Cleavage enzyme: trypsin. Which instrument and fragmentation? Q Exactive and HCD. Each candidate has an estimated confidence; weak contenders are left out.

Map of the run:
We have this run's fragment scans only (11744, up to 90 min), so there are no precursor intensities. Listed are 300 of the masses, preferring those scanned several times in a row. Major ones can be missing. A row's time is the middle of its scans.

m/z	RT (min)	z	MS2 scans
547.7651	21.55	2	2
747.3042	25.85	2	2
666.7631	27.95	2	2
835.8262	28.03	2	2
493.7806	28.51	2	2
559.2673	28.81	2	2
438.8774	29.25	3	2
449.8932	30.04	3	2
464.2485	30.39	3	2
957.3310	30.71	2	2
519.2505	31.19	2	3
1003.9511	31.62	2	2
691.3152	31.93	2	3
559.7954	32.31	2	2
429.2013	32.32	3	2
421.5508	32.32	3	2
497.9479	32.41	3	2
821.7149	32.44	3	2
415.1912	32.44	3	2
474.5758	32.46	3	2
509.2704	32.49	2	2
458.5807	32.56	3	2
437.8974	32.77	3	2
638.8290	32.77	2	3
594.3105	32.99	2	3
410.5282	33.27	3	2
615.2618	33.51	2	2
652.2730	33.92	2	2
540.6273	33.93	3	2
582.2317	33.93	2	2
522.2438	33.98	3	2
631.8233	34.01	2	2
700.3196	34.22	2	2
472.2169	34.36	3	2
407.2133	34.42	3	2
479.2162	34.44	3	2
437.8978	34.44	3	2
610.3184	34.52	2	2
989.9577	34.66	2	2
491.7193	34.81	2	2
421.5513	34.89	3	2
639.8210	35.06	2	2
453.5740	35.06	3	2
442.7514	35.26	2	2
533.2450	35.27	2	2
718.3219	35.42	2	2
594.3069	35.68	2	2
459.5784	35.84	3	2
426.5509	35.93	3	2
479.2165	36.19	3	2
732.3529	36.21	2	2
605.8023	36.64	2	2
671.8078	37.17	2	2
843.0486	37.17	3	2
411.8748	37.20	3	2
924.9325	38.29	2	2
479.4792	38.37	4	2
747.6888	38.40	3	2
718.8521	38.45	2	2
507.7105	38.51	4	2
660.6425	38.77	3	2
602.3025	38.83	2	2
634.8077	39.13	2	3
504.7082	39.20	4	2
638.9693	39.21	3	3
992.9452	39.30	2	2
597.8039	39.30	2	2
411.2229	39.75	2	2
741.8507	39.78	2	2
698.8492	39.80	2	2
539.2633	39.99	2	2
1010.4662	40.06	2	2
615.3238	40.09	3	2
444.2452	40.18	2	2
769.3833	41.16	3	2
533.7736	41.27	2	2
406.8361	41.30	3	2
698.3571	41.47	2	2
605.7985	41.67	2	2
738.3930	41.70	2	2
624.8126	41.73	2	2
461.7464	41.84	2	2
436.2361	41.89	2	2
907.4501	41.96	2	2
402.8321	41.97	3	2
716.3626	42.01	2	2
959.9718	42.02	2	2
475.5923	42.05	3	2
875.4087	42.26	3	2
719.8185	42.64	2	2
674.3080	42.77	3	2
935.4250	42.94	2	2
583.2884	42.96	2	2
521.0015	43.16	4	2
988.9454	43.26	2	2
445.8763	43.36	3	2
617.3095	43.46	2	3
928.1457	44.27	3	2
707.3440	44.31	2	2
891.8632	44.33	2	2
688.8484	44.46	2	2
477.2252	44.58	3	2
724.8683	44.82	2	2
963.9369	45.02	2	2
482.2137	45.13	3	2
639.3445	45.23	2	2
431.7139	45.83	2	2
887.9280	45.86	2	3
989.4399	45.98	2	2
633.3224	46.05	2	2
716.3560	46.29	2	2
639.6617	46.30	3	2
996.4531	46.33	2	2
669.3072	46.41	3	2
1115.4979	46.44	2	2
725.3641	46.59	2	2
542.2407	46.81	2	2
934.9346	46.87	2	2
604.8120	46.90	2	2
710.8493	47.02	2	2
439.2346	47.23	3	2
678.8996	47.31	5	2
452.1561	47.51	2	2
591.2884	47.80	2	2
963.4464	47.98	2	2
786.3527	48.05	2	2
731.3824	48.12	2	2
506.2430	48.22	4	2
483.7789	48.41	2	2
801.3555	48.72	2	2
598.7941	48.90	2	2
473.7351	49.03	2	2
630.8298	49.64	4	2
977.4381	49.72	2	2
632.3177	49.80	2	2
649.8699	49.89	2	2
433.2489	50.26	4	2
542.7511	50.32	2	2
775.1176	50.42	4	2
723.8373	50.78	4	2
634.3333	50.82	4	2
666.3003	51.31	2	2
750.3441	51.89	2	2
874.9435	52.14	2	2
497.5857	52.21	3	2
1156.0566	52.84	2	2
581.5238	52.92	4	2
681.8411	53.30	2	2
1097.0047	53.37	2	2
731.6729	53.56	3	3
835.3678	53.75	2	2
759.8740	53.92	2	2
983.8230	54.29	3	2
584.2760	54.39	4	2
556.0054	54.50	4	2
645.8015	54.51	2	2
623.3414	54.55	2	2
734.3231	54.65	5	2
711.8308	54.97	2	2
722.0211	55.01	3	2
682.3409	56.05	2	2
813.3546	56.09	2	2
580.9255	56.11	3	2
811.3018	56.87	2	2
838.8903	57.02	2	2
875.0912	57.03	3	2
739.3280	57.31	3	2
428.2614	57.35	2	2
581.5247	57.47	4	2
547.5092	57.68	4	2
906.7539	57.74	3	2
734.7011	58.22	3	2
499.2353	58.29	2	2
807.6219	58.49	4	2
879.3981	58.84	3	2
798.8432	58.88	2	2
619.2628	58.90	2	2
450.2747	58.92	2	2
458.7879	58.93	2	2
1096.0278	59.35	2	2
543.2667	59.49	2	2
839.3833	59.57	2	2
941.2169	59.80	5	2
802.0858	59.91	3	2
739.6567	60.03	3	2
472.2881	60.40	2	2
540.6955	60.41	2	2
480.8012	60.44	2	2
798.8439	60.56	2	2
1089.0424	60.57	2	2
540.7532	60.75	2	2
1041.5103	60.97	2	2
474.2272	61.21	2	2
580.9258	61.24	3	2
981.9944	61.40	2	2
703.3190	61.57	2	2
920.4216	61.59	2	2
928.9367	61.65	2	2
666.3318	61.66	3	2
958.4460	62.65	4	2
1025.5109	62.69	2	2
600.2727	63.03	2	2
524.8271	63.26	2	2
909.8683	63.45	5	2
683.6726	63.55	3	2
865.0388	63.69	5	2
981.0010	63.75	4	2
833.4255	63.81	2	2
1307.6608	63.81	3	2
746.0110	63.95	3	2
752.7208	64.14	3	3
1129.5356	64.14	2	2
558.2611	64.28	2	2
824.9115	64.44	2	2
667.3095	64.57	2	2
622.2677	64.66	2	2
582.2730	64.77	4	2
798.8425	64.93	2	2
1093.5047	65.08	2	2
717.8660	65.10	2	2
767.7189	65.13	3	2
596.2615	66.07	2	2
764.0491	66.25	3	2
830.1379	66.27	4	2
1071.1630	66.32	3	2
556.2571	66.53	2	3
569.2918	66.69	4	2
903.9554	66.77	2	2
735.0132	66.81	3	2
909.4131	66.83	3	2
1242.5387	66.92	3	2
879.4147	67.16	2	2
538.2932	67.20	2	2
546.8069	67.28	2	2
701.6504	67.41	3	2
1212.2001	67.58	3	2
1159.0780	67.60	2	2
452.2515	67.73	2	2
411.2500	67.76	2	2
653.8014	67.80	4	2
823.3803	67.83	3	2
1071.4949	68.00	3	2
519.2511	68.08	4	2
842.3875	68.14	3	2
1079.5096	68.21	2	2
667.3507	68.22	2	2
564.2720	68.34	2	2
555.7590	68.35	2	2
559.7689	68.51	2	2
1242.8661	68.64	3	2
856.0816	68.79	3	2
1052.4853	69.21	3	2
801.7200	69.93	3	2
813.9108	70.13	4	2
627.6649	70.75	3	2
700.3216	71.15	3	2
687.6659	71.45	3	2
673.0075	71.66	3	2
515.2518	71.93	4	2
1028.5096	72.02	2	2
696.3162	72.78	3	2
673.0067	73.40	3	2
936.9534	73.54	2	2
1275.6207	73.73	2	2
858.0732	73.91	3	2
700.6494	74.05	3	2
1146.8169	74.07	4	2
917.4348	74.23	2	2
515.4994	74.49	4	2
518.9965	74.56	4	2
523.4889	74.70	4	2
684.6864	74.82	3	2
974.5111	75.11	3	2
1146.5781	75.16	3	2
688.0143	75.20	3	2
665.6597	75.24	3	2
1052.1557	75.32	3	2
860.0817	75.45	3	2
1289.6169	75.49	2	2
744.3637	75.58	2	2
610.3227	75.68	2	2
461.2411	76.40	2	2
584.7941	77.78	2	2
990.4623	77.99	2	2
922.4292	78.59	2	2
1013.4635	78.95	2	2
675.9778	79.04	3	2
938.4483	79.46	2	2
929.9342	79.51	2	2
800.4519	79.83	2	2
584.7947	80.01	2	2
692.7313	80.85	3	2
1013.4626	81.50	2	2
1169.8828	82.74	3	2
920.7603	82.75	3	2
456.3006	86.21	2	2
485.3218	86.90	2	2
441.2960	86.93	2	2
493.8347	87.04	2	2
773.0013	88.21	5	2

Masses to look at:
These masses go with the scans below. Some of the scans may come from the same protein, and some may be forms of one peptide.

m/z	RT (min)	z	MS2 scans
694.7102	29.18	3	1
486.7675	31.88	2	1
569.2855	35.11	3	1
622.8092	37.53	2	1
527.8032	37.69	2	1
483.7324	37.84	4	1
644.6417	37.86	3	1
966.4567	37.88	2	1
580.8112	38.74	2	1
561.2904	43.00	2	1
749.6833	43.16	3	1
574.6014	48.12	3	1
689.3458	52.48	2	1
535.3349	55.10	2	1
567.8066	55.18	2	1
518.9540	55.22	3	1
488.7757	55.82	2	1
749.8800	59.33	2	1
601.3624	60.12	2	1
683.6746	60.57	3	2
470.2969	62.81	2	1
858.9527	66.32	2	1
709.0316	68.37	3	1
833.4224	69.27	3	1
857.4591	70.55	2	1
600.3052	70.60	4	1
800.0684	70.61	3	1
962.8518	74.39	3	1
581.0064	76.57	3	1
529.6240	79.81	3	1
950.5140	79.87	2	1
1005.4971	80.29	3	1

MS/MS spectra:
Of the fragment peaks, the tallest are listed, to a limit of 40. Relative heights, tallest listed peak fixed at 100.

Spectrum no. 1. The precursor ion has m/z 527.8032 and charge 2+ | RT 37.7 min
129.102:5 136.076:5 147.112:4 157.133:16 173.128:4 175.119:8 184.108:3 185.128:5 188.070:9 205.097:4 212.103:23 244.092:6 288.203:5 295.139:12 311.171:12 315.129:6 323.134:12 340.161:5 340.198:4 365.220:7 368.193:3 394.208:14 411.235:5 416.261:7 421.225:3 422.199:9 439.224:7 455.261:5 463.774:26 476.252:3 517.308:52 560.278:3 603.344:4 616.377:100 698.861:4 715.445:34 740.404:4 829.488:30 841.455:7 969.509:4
Fragment matches:
y1 +R: 175.119
y2 +I: 288.203
y3 +Q: 416.261
y4 +T: 517.308
y5 +V: 616.377
y6 +V: 715.445
y7 +N: 829.488
y8²⁺ +P: 463.774
b4: 340.161
b5 +V: 439.224
y8-NH3²⁺: 455.261
b4-NH3: 323.134
b5-NH3: 422.199
a5: 411.235
internal PN-CO: 184.108
internal PN: 212.103
internal PNV: 311.171
internal GPNV: 368.193
Matches:
1. AGPNVVTQIR - 99%

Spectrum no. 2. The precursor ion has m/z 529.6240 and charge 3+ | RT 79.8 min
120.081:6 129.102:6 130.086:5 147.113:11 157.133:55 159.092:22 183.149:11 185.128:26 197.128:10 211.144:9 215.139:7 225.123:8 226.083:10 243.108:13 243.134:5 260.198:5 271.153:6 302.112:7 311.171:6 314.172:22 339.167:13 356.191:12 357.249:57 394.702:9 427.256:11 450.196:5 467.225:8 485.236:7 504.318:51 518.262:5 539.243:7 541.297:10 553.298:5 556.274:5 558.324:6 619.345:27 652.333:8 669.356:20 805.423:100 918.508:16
Fragment matches:
y1 +K: 147.113
y2 +I: 260.198
y3 +P: 357.249
y4 +F: 504.318
y5 +D: 619.345
y6 +W: 805.423
y7 +I: 918.508
b2 +AI: 185.128
b3 +E: 314.172
b4 +L: 427.256
b5 +N: 541.297
b6 +Q: 669.356
y1-H2O: 129.102
y1-NH3: 130.086
y6-NH3²⁺: 394.702
b6-NH3: 652.333
a2: 157.133
internal PI-CO: 183.149
internal PI: 211.144
internal IE-CO: 215.139
internal IE-H2O: 225.123
internal NQ: 243.108
internal IE: 243.134
internal WD: 302.112
internal LNQ: 356.191
internal ELNQ: 485.236
imm F: 120.081
imm W: 159.092
Matches:
1. AIELNQIWDFPIK - 99%

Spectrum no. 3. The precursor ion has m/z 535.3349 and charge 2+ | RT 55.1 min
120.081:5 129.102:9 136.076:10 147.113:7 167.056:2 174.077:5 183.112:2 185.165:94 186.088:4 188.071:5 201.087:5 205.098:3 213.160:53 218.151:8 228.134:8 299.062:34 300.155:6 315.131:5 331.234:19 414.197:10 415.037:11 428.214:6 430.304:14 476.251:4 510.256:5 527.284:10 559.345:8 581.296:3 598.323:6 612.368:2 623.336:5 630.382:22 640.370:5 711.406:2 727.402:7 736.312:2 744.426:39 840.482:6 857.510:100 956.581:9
Fragment matches:
y1 +K: 147.113
y2 +A: 218.151
y3 +L: 331.234
y4 +V: 430.304
y5 +E: 559.345
y6 +A: 630.382
y7 +N: 744.426
y8 +L: 857.510
y9 +V: 956.581
b2 +LV: 213.160
b6: 640.370
y1-H2O: 129.102
y6-H2O: 612.368
y7-NH3: 727.402
y8-NH3: 840.482
b6-NH3: 623.336
a2: 185.165
internal NA: 186.088
internal AE: 201.087
internal LN: 228.134
internal AEV: 300.155
internal NAE: 315.131
internal NAEV: 414.197
internal LNAE: 428.214
Matches:
1. LVLNAEVLAK - 99%

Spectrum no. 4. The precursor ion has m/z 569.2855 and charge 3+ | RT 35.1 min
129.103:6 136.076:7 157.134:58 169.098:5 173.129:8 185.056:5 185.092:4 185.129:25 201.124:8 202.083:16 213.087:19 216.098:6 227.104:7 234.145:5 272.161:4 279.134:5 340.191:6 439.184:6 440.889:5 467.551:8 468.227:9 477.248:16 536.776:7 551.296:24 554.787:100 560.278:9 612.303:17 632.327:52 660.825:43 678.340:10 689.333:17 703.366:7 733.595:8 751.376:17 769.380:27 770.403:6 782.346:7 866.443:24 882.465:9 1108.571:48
Fragment matches:
y2 +SK: 234.145
y6: 632.327
y7 +H: 769.380
y8 +I: 882.465
y10 +PE: 1108.571
y10²⁺: 554.787
y11²⁺ +D: 612.303
y12²⁺ +P: 660.825
b2 +AL: 185.129
b3 +S: 272.161
y1-H2O: 129.103
y7-H2O: 751.376
a2: 157.134
internal LS-CO: 173.129
internal PD-CO: 185.092
internal LS: 201.124
internal SN: 202.083
internal PD: 213.087
internal PE: 227.104
internal PDPE: 439.184
internal PEIH: 477.248
Matches:
1. ALSNPDPEIHPETASK - 99%

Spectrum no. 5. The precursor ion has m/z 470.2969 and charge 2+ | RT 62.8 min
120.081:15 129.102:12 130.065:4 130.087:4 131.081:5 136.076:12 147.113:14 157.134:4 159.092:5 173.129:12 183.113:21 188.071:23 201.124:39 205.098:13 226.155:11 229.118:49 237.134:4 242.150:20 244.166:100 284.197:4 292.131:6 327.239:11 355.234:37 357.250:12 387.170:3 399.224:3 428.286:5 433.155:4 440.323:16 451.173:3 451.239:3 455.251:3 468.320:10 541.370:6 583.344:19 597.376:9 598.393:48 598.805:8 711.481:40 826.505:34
Fragment matches:
y1 +K: 147.113
y2 +P: 244.166
y3 +I: 357.250
y4 +A: 428.286
y5 +L: 541.370
y6 +G: 598.393
y7 +L: 711.481
y8 +D: 826.505
b2 +LD: 229.118
b4 +LG: 399.224
b6 +LA: 583.344
y1-H2O: 129.102
y1-NH3: 130.087
y2-H2O: 226.155
a2: 201.124
internal GLA: 242.150
internal LGL: 284.197
internal LGLA: 355.234
Matches:
1. LDLGLAIPK - 99%

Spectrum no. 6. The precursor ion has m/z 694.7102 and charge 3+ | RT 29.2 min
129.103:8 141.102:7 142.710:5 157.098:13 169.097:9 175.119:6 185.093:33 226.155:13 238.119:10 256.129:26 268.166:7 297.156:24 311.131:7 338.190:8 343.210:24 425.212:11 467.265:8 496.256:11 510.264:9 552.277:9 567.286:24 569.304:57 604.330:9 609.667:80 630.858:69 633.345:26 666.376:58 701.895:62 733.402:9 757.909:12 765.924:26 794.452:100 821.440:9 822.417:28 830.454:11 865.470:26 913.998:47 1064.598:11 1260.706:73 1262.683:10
Fragment matches:
y1 +R: 175.119
y3 +PA: 343.210
y5 +PE: 569.304
y7 +PK: 794.452
y12: 1260.706
y12²⁺: 630.858
y13²⁺ +A: 666.376
y14²⁺ +A: 701.895
y15²⁺ +Q: 765.924
y17²⁺ +AQ: 865.470
y18²⁺ +P: 913.998
y18³⁺: 609.667
y19³⁺ +A: 633.345
b2 +SP: 185.093
b3 +A: 256.129
b6 +PAQ: 552.277
b9 +QAA: 822.417
y16-NH3²⁺: 821.440
b3-H2O: 238.119
a2: 157.098
internal PA-CO: 141.102
internal PA: 169.097
internal PK: 226.155
internal APV: 268.166
internal PAQ: 297.156
internal PAQQ: 425.212
internal PVAAQ: 467.265
internal PAQQAA: 567.286
Matches:
1. SPAPAQQAAPVAAQPKPEPAR - 99%

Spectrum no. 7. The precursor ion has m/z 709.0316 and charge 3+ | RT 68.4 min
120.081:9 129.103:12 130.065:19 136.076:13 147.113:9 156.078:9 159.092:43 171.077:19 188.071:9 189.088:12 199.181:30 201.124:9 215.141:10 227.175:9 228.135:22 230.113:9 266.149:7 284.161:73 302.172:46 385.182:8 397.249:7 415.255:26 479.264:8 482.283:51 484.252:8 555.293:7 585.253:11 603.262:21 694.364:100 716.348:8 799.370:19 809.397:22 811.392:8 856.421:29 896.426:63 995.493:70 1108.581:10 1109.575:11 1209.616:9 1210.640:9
Fragment matches:
y4: 482.283
y6 +PD: 694.364
y7 +D: 809.397
y8 +S: 896.426
y9 +V: 995.493
y10 +L: 1108.581
y11 +T: 1209.616
y15²⁺: 799.370
b2 +ST: 189.088
b3 +L: 302.172
b4 +L: 415.255
b2-H2O: 171.077
b3-H2O: 284.161
b4-H2O: 397.249
internal LL-CO: 199.181
internal TL: 215.141
internal LL: 227.175
Matches:
1. STLLIDSADTLVSDPDHGLR - 99%

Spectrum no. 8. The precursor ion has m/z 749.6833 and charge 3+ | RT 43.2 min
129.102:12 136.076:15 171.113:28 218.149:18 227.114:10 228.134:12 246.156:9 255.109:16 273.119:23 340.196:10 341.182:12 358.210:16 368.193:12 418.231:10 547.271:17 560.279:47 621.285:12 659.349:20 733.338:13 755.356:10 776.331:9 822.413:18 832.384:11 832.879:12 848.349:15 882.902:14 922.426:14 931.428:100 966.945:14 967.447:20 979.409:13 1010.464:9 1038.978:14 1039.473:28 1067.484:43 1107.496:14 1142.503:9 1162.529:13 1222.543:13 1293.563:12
Fragment matches:
y2 +AK: 218.149
y4 +AE: 418.231
y5 +E: 547.271
y7 +AD: 733.338
y9 +MD: 979.409
y10 +K: 1107.496
y12 +AD: 1293.563
y15²⁺ +LEQ: 832.384
y16²⁺ +T: 882.902
y17²⁺ +P: 931.428
y18²⁺ +A: 966.945
y19²⁺ +S: 1010.464
y20²⁺ +G: 1038.978
y21²⁺ +G: 1067.484
b2 +LG: 171.113
b3 +G: 228.134
y1-H2O: 129.102
y17-H2O²⁺: 922.426
b5-H2O: 368.193
internal GGSA: 273.119
y15²⁺+i: 832.879
y18²⁺+i: 967.447
y20²⁺+i: 1039.473
Matches:
1. LGGSAPTLEQADKMDADEAEAK - 99%

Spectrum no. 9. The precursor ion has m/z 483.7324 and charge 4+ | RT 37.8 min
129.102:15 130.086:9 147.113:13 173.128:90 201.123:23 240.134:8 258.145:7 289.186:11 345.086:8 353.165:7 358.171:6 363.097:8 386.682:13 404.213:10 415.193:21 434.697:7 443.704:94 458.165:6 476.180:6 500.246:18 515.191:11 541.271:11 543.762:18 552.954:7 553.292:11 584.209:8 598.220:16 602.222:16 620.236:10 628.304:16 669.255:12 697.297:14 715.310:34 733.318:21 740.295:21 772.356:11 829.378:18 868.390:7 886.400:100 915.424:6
Fragment matches:
y1 +K: 147.113
y3 +AA: 289.186
y4 +D: 404.213
y5 +H: 541.271
y6 +S: 628.304
y7²⁺ +S: 358.171
y8 +G: 772.356
y8²⁺: 386.682
y9 +G: 829.378
y9²⁺: 415.193
y10 +G: 886.400
y10²⁺: 443.704
y11²⁺ +I: 500.246
y12²⁺ +S: 543.762
b2 +EK: 258.145
b5 +C[Carbamidomethyl]DS: 620.236
b6 +I: 733.318
y1-H2O: 129.102
y1-NH3: 130.086
y2-NH3: 201.123
y10-H2O: 868.390
y10-H2O²⁺: 434.697
b2-H2O: 240.134
b4-H2O: 515.191
b5-H2O: 602.222
b6-H2O: 715.310
b8-H2O: 915.424
internal C[Carbamidomethyl]DS-H2O: 345.086
internal C[Carbamidomethyl]DS: 363.097
internal C[Carbamidomethyl]DSI: 476.180
Matches:
1. EKC[Carbamidomethyl]DSIISIGGGSSHDAAK - 99%

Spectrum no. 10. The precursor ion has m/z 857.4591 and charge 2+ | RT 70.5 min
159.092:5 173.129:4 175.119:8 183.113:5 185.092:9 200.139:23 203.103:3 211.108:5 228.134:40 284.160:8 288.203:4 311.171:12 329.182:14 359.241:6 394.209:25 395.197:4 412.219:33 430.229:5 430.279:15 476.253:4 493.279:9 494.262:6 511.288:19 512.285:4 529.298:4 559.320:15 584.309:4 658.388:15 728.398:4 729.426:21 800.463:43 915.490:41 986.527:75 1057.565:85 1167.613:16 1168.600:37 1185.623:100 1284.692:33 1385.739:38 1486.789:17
Fragment matches:
y1 +R: 175.119
y2 +I: 288.203
y3 +A: 359.241
y4 +A: 430.279
y5 +E: 559.320
y6 +V: 658.388
y7 +A: 729.426
y8 +A: 800.463
y9 +D: 915.490
y10 +A: 986.527
y11 +A: 1057.565
y12 +Q: 1185.623
y13 +V: 1284.692
y14 +T: 1385.739
y15 +T: 1486.789
b2 +NL: 228.134
b3 +T: 329.182
b4 +T: 430.229
b5 +V: 529.298
b7 +QA: 728.398
y12-H2O: 1167.613
y12-NH3: 1168.600
y12-H2O²⁺: 584.309
b2-NH3: 211.108
b3-H2O: 311.171
b4-H2O: 412.219
b5-H2O: 511.288
a2: 200.139
internal TT-H2O: 185.092
internal TT: 203.103
Matches:
1. NLTTVQAADAAVEAAIR - 99%

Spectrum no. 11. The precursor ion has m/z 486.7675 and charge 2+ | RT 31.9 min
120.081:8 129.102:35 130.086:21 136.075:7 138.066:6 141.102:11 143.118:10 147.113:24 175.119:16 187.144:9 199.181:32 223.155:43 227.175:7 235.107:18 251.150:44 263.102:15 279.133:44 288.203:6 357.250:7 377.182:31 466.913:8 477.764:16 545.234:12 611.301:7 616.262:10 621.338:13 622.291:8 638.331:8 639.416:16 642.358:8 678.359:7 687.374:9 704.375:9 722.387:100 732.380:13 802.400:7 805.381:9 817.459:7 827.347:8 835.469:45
Fragment matches:
y1 +R: 175.119
y5: 621.338
y6 +T: 722.387
y7 +L: 835.469
b2 +HL: 251.150
y6-H2O: 704.375
y7-H2O: 817.459
a2: 223.155
parent-H2O²⁺: 477.764
Matches:
1. HLTTTIMR - 99%

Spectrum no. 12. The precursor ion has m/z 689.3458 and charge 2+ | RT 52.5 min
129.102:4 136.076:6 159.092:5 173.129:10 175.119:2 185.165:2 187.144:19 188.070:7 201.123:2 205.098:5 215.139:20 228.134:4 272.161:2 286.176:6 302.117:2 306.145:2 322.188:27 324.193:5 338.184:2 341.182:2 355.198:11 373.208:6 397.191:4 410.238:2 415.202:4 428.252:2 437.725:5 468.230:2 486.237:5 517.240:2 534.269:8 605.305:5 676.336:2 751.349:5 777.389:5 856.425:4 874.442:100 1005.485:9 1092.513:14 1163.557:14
Fragment matches:
y1 +R: 175.119
y2 +F: 322.188
y4 +PD: 534.269
y5 +A: 605.305
y6 +A: 676.336
y7 +T: 777.389
y8 +P: 874.442
y8²⁺: 437.725
y9 +M: 1005.485
y10 +S: 1092.513
y11 +A: 1163.557
b2 +TL: 215.139
b3 +A: 286.176
b4 +S: 373.208
y4-NH3: 517.240
y8-H2O: 856.425
b4-H2O: 355.198
b5-H2O: 486.237
a2: 187.144
internal LAS: 272.161
internal PTAA: 341.182
Matches:
1. TLASMPTAAPDFR - 99%

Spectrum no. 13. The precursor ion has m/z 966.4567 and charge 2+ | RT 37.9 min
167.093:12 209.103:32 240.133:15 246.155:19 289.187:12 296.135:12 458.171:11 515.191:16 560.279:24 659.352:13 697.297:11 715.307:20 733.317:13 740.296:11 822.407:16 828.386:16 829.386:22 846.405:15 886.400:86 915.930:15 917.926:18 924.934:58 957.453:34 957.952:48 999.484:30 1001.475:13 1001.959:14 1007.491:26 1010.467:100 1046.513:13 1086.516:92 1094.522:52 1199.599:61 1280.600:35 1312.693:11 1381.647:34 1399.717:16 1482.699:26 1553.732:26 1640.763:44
The same neutral mass as scan 9, at another charge and at about the same time. Shared peaks include scan 9's b6, y3, y9 and y10.
Fragment matches:
y3 +AAK: 289.187
y9: 829.386
y10 +G: 886.400
y11 +I: 999.484
y12 +S: 1086.516
y13 +I: 1199.599
y14 +I: 1312.693
y15 +S: 1399.717
b6: 733.317
b7 +I: 846.405
b9 +SI: 1046.513
b2-H2O: 240.133
b4-H2O: 515.191
b6-H2O: 715.307
b7-H2O: 828.386
parent-H2O²⁺: 957.453
parent-NH3²⁺: 957.952
Matches:
1. EKC[Carbamidomethyl]DSIISIGGGSSHDAAK - 90%

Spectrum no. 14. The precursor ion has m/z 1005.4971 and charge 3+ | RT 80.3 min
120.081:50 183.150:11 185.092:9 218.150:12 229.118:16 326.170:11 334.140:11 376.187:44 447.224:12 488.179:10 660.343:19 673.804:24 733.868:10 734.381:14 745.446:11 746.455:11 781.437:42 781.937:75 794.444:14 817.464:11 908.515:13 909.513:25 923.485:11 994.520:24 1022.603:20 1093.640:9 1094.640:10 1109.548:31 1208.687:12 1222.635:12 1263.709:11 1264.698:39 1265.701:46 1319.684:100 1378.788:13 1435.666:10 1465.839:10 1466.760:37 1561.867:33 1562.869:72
Fragment matches:
y6: 794.444
y7 +E: 923.485
y8 +A: 994.520
y9 +D: 1109.548
y10 +I: 1222.635
y11 +P: 1319.684
y11²⁺: 660.343
y12 +F: 1466.760
b15: 1435.666
internal PID: 326.170
internal EFG: 334.140
imm F: 120.081
Matches:
1. ATLGNMSPEFGSTAAIFPIDAETIEYLR - 90%
Likely interfering peptide: LDFAPSLGNAIYSVELVAK (2+), giving y2 218.150, b2 229.118, b3 376.187, b4 447.224, y7 745.446, y8 908.515

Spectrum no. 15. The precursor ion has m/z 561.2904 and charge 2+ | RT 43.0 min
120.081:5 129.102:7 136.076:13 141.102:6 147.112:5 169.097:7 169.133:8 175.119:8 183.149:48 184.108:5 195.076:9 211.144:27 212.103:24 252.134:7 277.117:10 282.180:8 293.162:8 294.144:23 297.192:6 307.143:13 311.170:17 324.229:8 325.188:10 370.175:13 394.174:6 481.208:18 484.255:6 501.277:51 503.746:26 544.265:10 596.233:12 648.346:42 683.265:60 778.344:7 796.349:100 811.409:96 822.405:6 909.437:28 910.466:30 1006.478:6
Fragment matches:
y1 +R: 175.119
y4 +PTQ: 501.277
y5 +F: 648.346
y6 +Y: 811.409
b2 +NP: 212.103
b3 +V: 311.170
y4-NH3: 484.255
b2-NH3: 195.076
b3-H2O: 293.162
b3-NH3: 294.144
a2: 184.108
imm F: 120.081
imm Y: 136.076
Matches:
1. NPVYFPTQR - 99%

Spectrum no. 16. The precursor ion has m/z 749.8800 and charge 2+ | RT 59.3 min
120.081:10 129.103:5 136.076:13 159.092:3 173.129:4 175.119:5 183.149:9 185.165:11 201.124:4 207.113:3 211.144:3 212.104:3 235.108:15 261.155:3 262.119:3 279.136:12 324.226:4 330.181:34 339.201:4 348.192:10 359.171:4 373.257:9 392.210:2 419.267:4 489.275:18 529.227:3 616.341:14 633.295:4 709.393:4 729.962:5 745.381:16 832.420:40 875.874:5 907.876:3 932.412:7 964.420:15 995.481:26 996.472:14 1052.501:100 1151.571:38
Fragment matches:
y1 +R: 175.119
y3 +VV: 373.257
y6 +GAD: 616.341
y7 +E: 745.381
y8 +S: 832.420
y9 +Y: 995.481
y10 +G: 1052.501
y11 +V: 1151.571
b2 +FS: 235.108
b3 +I: 348.192
b3-H2O: 330.181
a2: 207.113
internal SI-CO: 173.129
internal SI: 201.124
imm F: 120.081
imm Y: 136.076
Matches:
1. FSIVGYSEGADVVR - 99%

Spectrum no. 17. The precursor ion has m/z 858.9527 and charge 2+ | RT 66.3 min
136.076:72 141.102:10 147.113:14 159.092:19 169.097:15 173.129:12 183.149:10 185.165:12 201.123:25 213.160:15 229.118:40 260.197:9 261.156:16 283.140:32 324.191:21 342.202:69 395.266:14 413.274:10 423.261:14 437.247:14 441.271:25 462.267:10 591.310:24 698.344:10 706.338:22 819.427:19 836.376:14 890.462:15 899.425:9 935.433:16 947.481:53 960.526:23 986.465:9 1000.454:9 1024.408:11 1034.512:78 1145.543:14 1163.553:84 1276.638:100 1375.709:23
Fragment matches:
y4: 462.267
y5 +E: 591.310
y6 +D: 706.338
y7 +I: 819.427
y8 +A: 890.462
y9 +G: 947.481
y10 +S: 1034.512
y11 +E: 1163.553
y12 +I: 1276.638
y13 +V: 1375.709
b2 +EV: 229.118
b3 +L: 342.202
b4 +V: 441.271
y11-H2O: 1145.543
b3-H2O: 324.191
b4-H2O: 423.261
a2: 201.123
a4: 413.274
internal VL-CO: 185.165
internal VL: 213.160
Matches:
1. EVLVIESGAIDELSSR - 99%

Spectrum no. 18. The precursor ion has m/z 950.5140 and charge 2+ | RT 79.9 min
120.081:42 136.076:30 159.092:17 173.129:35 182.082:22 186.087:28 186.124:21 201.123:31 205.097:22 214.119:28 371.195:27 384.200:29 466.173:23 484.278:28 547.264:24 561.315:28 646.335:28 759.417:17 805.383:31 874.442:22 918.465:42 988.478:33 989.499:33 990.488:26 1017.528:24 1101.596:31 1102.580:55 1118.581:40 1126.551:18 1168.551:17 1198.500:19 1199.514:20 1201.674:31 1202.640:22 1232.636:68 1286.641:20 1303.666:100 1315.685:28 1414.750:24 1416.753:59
Fragment matches:
y4: 561.315
y6 +ED: 805.383
y7 +I: 918.465
y8 +V: 1017.528
y9 +T: 1118.581
y10 +N: 1232.636
y11 +A: 1303.666
y12 +L: 1416.753
b4: 371.195
b5 +L: 484.278
y11-NH3: 1286.641
imm W: 159.092
Matches:
1. IAEGLLANTVIEDWTVR - 99%

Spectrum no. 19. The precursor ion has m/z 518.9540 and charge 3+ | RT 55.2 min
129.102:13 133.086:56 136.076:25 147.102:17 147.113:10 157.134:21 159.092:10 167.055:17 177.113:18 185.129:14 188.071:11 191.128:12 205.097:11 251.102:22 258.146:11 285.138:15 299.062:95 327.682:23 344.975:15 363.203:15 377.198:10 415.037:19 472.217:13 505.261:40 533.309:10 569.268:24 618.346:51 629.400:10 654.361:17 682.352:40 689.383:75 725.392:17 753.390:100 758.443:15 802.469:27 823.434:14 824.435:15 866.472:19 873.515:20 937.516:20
Fragment matches:
y1 +K: 147.113
y4 +TQE: 505.261
y5 +L: 618.346
y6 +A: 689.383
y7 +L: 802.469
b4: 472.217
b5 +P: 569.268
b5²⁺: 285.138
b6 +I: 682.352
b7 +A: 753.390
b7²⁺: 377.198
b8 +L: 866.472
b9 +A: 937.516
y1-H2O: 129.102
y2-H2O: 258.146
a6: 654.361
a7: 725.392
internal IA-CO: 157.134
internal IA: 185.129
Matches:
1. DAREPIALALTQEK - 99%

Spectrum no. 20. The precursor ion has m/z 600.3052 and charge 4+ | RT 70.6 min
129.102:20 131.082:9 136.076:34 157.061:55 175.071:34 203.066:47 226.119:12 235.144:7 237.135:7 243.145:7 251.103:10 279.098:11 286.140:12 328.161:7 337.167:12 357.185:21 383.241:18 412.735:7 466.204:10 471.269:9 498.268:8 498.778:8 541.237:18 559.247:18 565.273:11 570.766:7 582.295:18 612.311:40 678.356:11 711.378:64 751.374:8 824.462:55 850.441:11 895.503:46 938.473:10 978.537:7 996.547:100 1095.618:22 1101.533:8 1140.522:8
Fragment matches:
y3 +HVK: 383.241
y4 +D: 498.268
y5 +N: 612.311
y6 +V: 711.378
y7 +L: 824.462
y7²⁺: 412.735
y8 +A: 895.503
y9 +T: 996.547
y9²⁺: 498.778
y10 +V: 1095.618
b2 +SD: 203.066
b6: 559.247
b12: 1140.522
b12²⁺: 570.766
b22³⁺: 751.374
y1-H2O: 129.102
y9-H2O: 978.537
y12-H2O²⁺: 678.356
b6-H2O: 541.237
a2: 175.071
internal PQ: 226.119
internal HV: 237.135
internal KN: 243.145
internal DY-CO: 251.103
internal DY: 279.098
internal GLD: 286.140
internal VNDH: 466.204
imm Y: 136.076
Matches:
1. SDGGKNPQAGLDYVTALVNDHVK - 99%

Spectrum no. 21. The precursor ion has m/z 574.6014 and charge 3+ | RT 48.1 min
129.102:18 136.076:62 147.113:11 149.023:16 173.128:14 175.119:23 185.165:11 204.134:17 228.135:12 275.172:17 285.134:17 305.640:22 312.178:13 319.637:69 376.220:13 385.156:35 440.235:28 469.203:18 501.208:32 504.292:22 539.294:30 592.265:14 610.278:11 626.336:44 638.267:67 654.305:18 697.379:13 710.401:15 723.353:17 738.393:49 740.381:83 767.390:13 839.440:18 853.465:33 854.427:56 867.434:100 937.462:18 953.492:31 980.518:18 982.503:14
Fragment matches:
y1 +K: 147.113
y2 +G: 204.134
y3 +A: 275.172
y4 +T: 376.220
y6 +DY: 654.305
y7 +I: 767.390
y8 +S: 854.427
y9 +V: 953.492
b2 +HF: 285.134
b4 +TD: 501.208
b5 +H: 638.267
b5²⁺: 319.637
b6²⁺ +M: 385.156
b10²⁺: 592.265
y1-H2O: 129.102
b8-H2O²⁺: 469.203
imm Y: 136.076
Matches:
1. HFTDHMVSIDYTAGK - 99%
Likely interfering peptide: RAYIAYELNSVQHR (3+), giving y1 175.119, y2 312.178, y3 440.235, b4 504.292, y5 626.336, b6 738.393, y6 740.381, y7 853.465, b7 867.434, b8 980.518, y8 982.503

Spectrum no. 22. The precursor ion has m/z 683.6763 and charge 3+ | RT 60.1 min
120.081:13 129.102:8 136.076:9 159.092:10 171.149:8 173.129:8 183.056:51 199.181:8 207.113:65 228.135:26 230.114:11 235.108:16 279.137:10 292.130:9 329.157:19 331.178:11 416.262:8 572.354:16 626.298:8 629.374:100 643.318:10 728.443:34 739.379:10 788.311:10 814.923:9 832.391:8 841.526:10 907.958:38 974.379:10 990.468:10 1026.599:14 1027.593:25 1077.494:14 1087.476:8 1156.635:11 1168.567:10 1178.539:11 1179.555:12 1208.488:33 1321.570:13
Fragment matches:
y3 +IQR: 416.262
y5 +GV: 572.354
y6 +G: 629.374
y7 +V: 728.443
y8 +I: 841.526
y10 +GE: 1027.593
y11 +E: 1156.635
y15²⁺: 814.923
y17²⁺ +GE: 907.958
b2 +SF: 235.108
b3 +G: 292.130
b11: 1208.488
b12 +I: 1321.570
a2: 207.113
imm F: 120.081
Matches:
1. SFGEFSTHEGEIVGGVIQR - 90%

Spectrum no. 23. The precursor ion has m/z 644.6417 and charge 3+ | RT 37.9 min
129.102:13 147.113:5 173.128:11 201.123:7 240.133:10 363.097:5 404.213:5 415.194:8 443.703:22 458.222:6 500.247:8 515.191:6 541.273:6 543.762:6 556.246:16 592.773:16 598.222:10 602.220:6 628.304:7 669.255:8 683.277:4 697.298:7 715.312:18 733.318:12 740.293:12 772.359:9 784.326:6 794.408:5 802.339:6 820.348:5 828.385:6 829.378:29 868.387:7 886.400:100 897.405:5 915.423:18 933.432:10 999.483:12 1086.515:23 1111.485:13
Same neutral mass as scan 9, at another charge and at about the same time. The peaks in common include that scan's y6, y8, y9, y9²⁺, y10, y10²⁺, y11²⁺ and y12²⁺.
Fragment matches:
y1 +K: 147.113
y4 +DAA: 404.213
y5 +H: 541.273
y6 +S: 628.304
y8 +GS: 772.359
y9 +G: 829.378
y9²⁺: 415.194
y10 +G: 886.400
y10²⁺: 443.703
y11 +I: 999.483
y11²⁺: 500.247
y12 +S: 1086.515
y12²⁺: 543.762
b6: 733.318
b8 +IS: 933.432
y1-H2O: 129.102
y2-NH3: 201.123
y10-H2O: 868.387
b2-H2O: 240.133
b4-H2O: 515.191
b5-H2O: 602.220
b6-H2O: 715.312
b7-H2O: 828.385
b8-H2O: 915.423
internal C[Carbamidomethyl]DS: 363.097
Matches:
1. EKC[Carbamidomethyl]DSIISIGGGSSHDAAK - 99%

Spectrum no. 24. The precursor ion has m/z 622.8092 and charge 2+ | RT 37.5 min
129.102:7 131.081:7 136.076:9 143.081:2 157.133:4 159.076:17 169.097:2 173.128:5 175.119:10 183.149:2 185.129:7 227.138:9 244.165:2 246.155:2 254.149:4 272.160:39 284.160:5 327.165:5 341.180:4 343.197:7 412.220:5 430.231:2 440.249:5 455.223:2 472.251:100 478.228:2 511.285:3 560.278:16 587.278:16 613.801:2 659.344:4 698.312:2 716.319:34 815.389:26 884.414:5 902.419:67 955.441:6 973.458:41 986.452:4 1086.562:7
Fragment matches:
y1 +R: 175.119
y4 +PAE: 472.251
y5 +D: 587.278
y6 +E: 716.319
y7 +V: 815.389
y8 +S: 902.419
y9 +A: 973.458
b2 +SA: 159.076
b3 +L: 272.160
b4 +A: 343.197
b5 +S: 430.231
y4-NH3: 455.223
y6-H2O: 698.312
y8-H2O: 884.414
y9-H2O: 955.441
y9-H2O²⁺: 478.228
b3-H2O: 254.149
b5-H2O: 412.220
b6-H2O: 511.285
a2: 131.081
a3: 244.165
parent-H2O²⁺: 613.801
internal AL-CO: 157.133
internal PA: 169.097
internal AL: 185.129
Matches:
1. SALASVEDPAER - 99%

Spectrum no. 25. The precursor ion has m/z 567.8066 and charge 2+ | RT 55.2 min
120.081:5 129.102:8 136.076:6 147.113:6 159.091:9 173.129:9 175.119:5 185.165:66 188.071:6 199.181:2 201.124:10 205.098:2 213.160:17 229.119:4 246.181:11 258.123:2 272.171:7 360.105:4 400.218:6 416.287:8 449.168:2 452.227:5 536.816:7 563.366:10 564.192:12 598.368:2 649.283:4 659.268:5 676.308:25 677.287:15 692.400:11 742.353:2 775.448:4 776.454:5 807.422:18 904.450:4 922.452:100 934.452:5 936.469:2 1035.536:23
Fragment matches:
y1 +K: 147.113
y2 +V: 246.181
y4 +GI: 416.287
y6 +EF: 692.400
y7 +D: 807.422
y8 +D: 922.452
y9 +L: 1035.536
b2 +VL: 213.160
y1-H2O: 129.102
y8-H2O: 904.450
a2: 185.165
internal LD-CO: 201.124
internal FG: 205.098
internal LD: 229.119
internal DDE: 360.105
internal DEFG: 449.168
imm F: 120.081
Matches:
1. VLDDEFGIVK - 99%

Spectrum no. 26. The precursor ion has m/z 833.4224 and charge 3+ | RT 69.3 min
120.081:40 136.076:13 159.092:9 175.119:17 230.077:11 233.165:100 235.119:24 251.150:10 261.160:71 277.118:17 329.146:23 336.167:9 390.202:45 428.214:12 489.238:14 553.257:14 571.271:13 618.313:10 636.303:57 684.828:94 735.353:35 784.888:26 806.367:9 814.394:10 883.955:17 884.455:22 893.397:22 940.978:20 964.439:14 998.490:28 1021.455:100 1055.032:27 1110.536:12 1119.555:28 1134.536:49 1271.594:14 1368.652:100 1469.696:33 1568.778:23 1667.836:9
Fragment matches:
y1 +R: 175.119
y4 +AQD: 489.238
y7 +TSE: 806.367
y8 +S: 893.397
y9 +A: 964.439
y10 +G: 1021.455
y11 +L: 1134.536
y12 +H: 1271.594
y12²⁺: 636.303
y13 +P: 1368.652
y13²⁺: 684.828
y14 +T: 1469.696
y14²⁺: 735.353
y15 +V: 1568.778
y15²⁺: 784.888
y16 +V: 1667.836
y17²⁺ +V: 883.955
y19²⁺ +DN: 998.490
y20²⁺ +L: 1055.032
y21²⁺ +E: 1119.555
b2 +LF: 261.160
b3 +E: 390.202
b5 +LD: 618.313
b7-NH3: 814.394
a2: 233.165
internal DN: 230.077
internal PH: 235.119
internal HL: 251.150
internal FE: 277.118
internal DNV: 329.146
internal TPH: 336.167
internal DNVV: 428.214
imm F: 120.081
y17²⁺+i: 884.455
Matches:
1. LFELDNVVVTPHLGASTSEAQDR - 99%

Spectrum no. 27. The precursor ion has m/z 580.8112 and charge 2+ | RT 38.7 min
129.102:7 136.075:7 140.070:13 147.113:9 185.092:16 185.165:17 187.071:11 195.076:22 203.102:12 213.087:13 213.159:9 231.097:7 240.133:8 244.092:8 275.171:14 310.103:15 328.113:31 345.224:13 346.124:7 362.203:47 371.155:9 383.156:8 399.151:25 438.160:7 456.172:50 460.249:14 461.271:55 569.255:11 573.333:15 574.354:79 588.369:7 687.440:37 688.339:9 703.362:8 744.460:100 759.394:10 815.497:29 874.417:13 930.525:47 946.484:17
Fragment matches:
y1 +K: 147.113
y3 +GA: 275.171
y4 +S: 362.203
y5 +V: 461.271
y6 +I: 574.354
y7 +L: 687.440
y8 +G: 744.460
y9 +A: 815.497
y10 +D: 930.525
b2 +ET: 231.097
b3 +D: 346.124
y1-H2O: 129.102
b2-H2O: 213.087
b3-H2O: 328.113
b4-H2O: 399.151
b5-H2O: 456.172
b6-H2O: 569.255
a2: 203.102
internal IV-CO: 185.165
internal DA: 187.071
internal IV: 213.159
internal DAG: 244.092
Matches:
1. ETDAGLIVSGAK - 99%

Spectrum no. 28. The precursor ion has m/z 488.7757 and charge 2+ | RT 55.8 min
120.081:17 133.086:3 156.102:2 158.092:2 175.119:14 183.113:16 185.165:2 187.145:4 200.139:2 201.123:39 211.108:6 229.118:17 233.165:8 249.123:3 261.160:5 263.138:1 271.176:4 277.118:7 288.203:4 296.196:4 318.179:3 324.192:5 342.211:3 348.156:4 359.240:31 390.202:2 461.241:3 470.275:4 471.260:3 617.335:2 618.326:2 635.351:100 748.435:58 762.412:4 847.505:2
Fragment matches:
y1 +R: 175.119
y2 +I: 288.203
y3 +A: 359.240
y5 +FE: 635.351
y5²⁺: 318.179
y6 +I: 748.435
y7 +V: 847.505
b2 +EV: 229.118
y1-NH3: 158.092
y2-NH3: 271.176
y3-NH3: 342.211
y4-H2O: 470.275
y5-H2O: 617.335
y5-NH3: 618.326
b2-H2O: 211.108
b3-H2O: 324.192
b4-H2O: 471.260
a2: 201.123
internal IF-CO: 233.165
internal FE-CO: 249.123
internal IF: 261.160
internal FE: 277.118
internal FEA: 348.156
internal IFE: 390.202
internal IFEA: 461.241
imm F: 120.081
Matches:
1. EVIFEAIR - 99%

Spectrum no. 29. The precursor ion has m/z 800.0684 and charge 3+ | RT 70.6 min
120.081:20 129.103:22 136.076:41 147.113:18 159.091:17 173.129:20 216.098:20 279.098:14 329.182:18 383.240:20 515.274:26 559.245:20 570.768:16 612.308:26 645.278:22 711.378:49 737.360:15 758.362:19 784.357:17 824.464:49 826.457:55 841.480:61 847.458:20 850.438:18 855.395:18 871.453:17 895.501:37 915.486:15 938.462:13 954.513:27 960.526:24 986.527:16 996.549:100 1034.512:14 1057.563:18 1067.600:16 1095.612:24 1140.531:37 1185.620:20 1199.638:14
Same neutral mass as scan 20, in a different charge state and at about the same time. The peaks in common include scan 20's b12²⁺, y3, y5, y6, y7, y8, y9 and y10.
Fragment matches:
y1 +K: 147.113
y3 +HV: 383.240
y5 +ND: 612.308
y6 +V: 711.378
y7 +L: 824.464
y8 +A: 895.501
y9 +T: 996.549
y10 +V: 1095.612
b6: 559.245
b8 +PQ: 784.357
b9 +A: 855.395
b12 +GLD: 1140.531
b12²⁺: 570.768
y1-H2O: 129.103
internal DY: 279.098
imm Y: 136.076
Matches:
1. SDGGKNPQAGLDYVTALVNDHVK - 99%

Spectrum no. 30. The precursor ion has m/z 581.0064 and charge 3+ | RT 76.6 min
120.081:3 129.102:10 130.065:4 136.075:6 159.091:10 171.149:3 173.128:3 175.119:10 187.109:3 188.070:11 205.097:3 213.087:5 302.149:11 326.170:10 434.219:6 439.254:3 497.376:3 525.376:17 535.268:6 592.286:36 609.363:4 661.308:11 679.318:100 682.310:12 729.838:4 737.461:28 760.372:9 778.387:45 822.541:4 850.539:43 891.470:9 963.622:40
Fragment matches:
y1 +R: 175.119
y3 +C[Carbamidomethyl]V: 434.219
y4 +T: 535.268
y5 +G: 592.286
y6 +S: 679.318
y7 +V: 778.387
y8 +L: 891.470
b5: 525.376
b7 +PD: 737.461
b8 +L: 850.539
b9 +L: 963.622
y6-H2O: 661.308
y7-H2O: 760.372
a8: 822.541
internal VS: 187.109
internal PD: 213.087
internal LPD: 326.170
internal LPDL: 439.254
Matches:
1. KILGLPDLLVSGTC[Carbamidomethyl]VR - 99%

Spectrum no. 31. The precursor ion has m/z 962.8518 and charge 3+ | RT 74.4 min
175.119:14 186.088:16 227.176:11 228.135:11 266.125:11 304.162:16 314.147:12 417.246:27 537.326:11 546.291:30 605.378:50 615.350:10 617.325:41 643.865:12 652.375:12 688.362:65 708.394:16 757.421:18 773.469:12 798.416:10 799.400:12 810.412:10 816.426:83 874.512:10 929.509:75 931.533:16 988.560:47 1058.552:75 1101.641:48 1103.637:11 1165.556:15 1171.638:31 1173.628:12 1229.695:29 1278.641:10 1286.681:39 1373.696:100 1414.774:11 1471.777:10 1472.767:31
Fragment matches:
y1 +R: 175.119
y2 +E: 304.162
y3 +I: 417.246
y4 +E: 546.291
y5 +A: 617.325
y6 +A: 688.362
y7 +Q: 816.426
y8 +I: 929.509
y9 +E: 1058.552
y10 +L: 1171.638
y11 +D: 1286.681
y12 +S: 1373.696
y13 +V: 1472.767
b2 +IL: 227.176
b5 +IHQ: 605.378
b7 +PA: 773.469
b8 +T: 874.512
b9 +G: 931.533
b10 +G: 988.560
b11 +I: 1101.641
b12 +Q: 1229.695
b12²⁺: 615.350
b13²⁺ +G: 643.865
b14 +Q: 1414.774
b15²⁺ +V: 757.421
y7-H2O: 798.416
y7-NH3: 799.400
internal QG: 186.088
internal QV: 228.135
internal HQ: 266.125
internal QGQ: 314.147
Matches:
1. ILIHQPATGGIQGQVSDLEIQAAEIER - 99%

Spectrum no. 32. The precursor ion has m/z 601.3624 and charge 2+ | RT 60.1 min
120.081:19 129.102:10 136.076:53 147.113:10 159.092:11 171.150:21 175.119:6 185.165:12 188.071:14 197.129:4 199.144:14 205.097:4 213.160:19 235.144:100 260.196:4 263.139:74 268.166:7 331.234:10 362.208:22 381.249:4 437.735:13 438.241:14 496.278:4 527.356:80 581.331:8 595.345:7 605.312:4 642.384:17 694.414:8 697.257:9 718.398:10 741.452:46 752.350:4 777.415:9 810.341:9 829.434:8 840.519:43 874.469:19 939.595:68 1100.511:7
Fragment matches:
y1 +K: 147.113
y2 +L: 260.196
y3 +A: 331.234
y5 +PV: 527.356
y6 +D: 642.384
y7 +V: 741.452
y8 +V: 840.519
y9 +V: 939.595
b2 +YV: 263.139
b3 +V: 362.208
y1-H2O: 129.102
a2: 235.144
internal VV-CO: 171.150
internal PV: 197.129
internal VV: 199.144
internal PVA: 268.166
internal PVAL: 381.249
imm Y: 136.076
Matches:
1. YVVVVDPVALK - 99%

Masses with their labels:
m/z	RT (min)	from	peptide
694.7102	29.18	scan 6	SPAPAQQAAPVAAQPKPEPAR
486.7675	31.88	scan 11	HLTTTIMR
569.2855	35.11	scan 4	ALSNPDPEIHPETASK
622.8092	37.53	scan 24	SALASVEDPAER
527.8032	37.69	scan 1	AGPNVVTQIR
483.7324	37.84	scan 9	EKC[Carbamidomethyl]DSIISIGGGSSHDAAK
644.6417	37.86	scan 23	EKC[Carbamidomethyl]DSIISIGGGSSHDAAK
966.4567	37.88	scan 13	EKC[Carbamidomethyl]DSIISIGGGSSHDAAK
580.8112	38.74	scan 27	ETDAGLIVSGAK
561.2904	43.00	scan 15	NPVYFPTQR
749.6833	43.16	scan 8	LGGSAPTLEQADKMDADEAEAK
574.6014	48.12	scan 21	HFTDHMVSIDYTAGK
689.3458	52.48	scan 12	TLASMPTAAPDFR
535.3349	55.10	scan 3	LVLNAEVLAK
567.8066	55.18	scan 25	VLDDEFGIVK
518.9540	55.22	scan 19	DAREPIALALTQEK
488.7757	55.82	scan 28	EVIFEAIR
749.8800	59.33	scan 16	FSIVGYSEGADVVR
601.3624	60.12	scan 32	YVVVVDPVALK
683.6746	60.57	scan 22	SFGEFSTHEGEIVGGVIQR
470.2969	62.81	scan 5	LDLGLAIPK
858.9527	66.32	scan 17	EVLVIESGAIDELSSR
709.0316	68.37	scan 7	STLLIDSADTLVSDPDHGLR
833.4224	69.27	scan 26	LFELDNVVVTPHLGASTSEAQDR
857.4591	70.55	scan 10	NLTTVQAADAAVEAAIR
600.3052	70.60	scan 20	SDGGKNPQAGLDYVTALVNDHVK
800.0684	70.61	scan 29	SDGGKNPQAGLDYVTALVNDHVK
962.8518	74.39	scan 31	ILIHQPATGGIQGQVSDLEIQAAEIER
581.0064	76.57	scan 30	KILGLPDLLVSGTC[Carbamidomethyl]VR
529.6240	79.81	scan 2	AIELNQIWDFPIK
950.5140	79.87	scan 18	IAEGLLANTVIEDWTVR
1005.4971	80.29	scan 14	ATLGNMSPEFGSTAAIFPIDAETIEYLR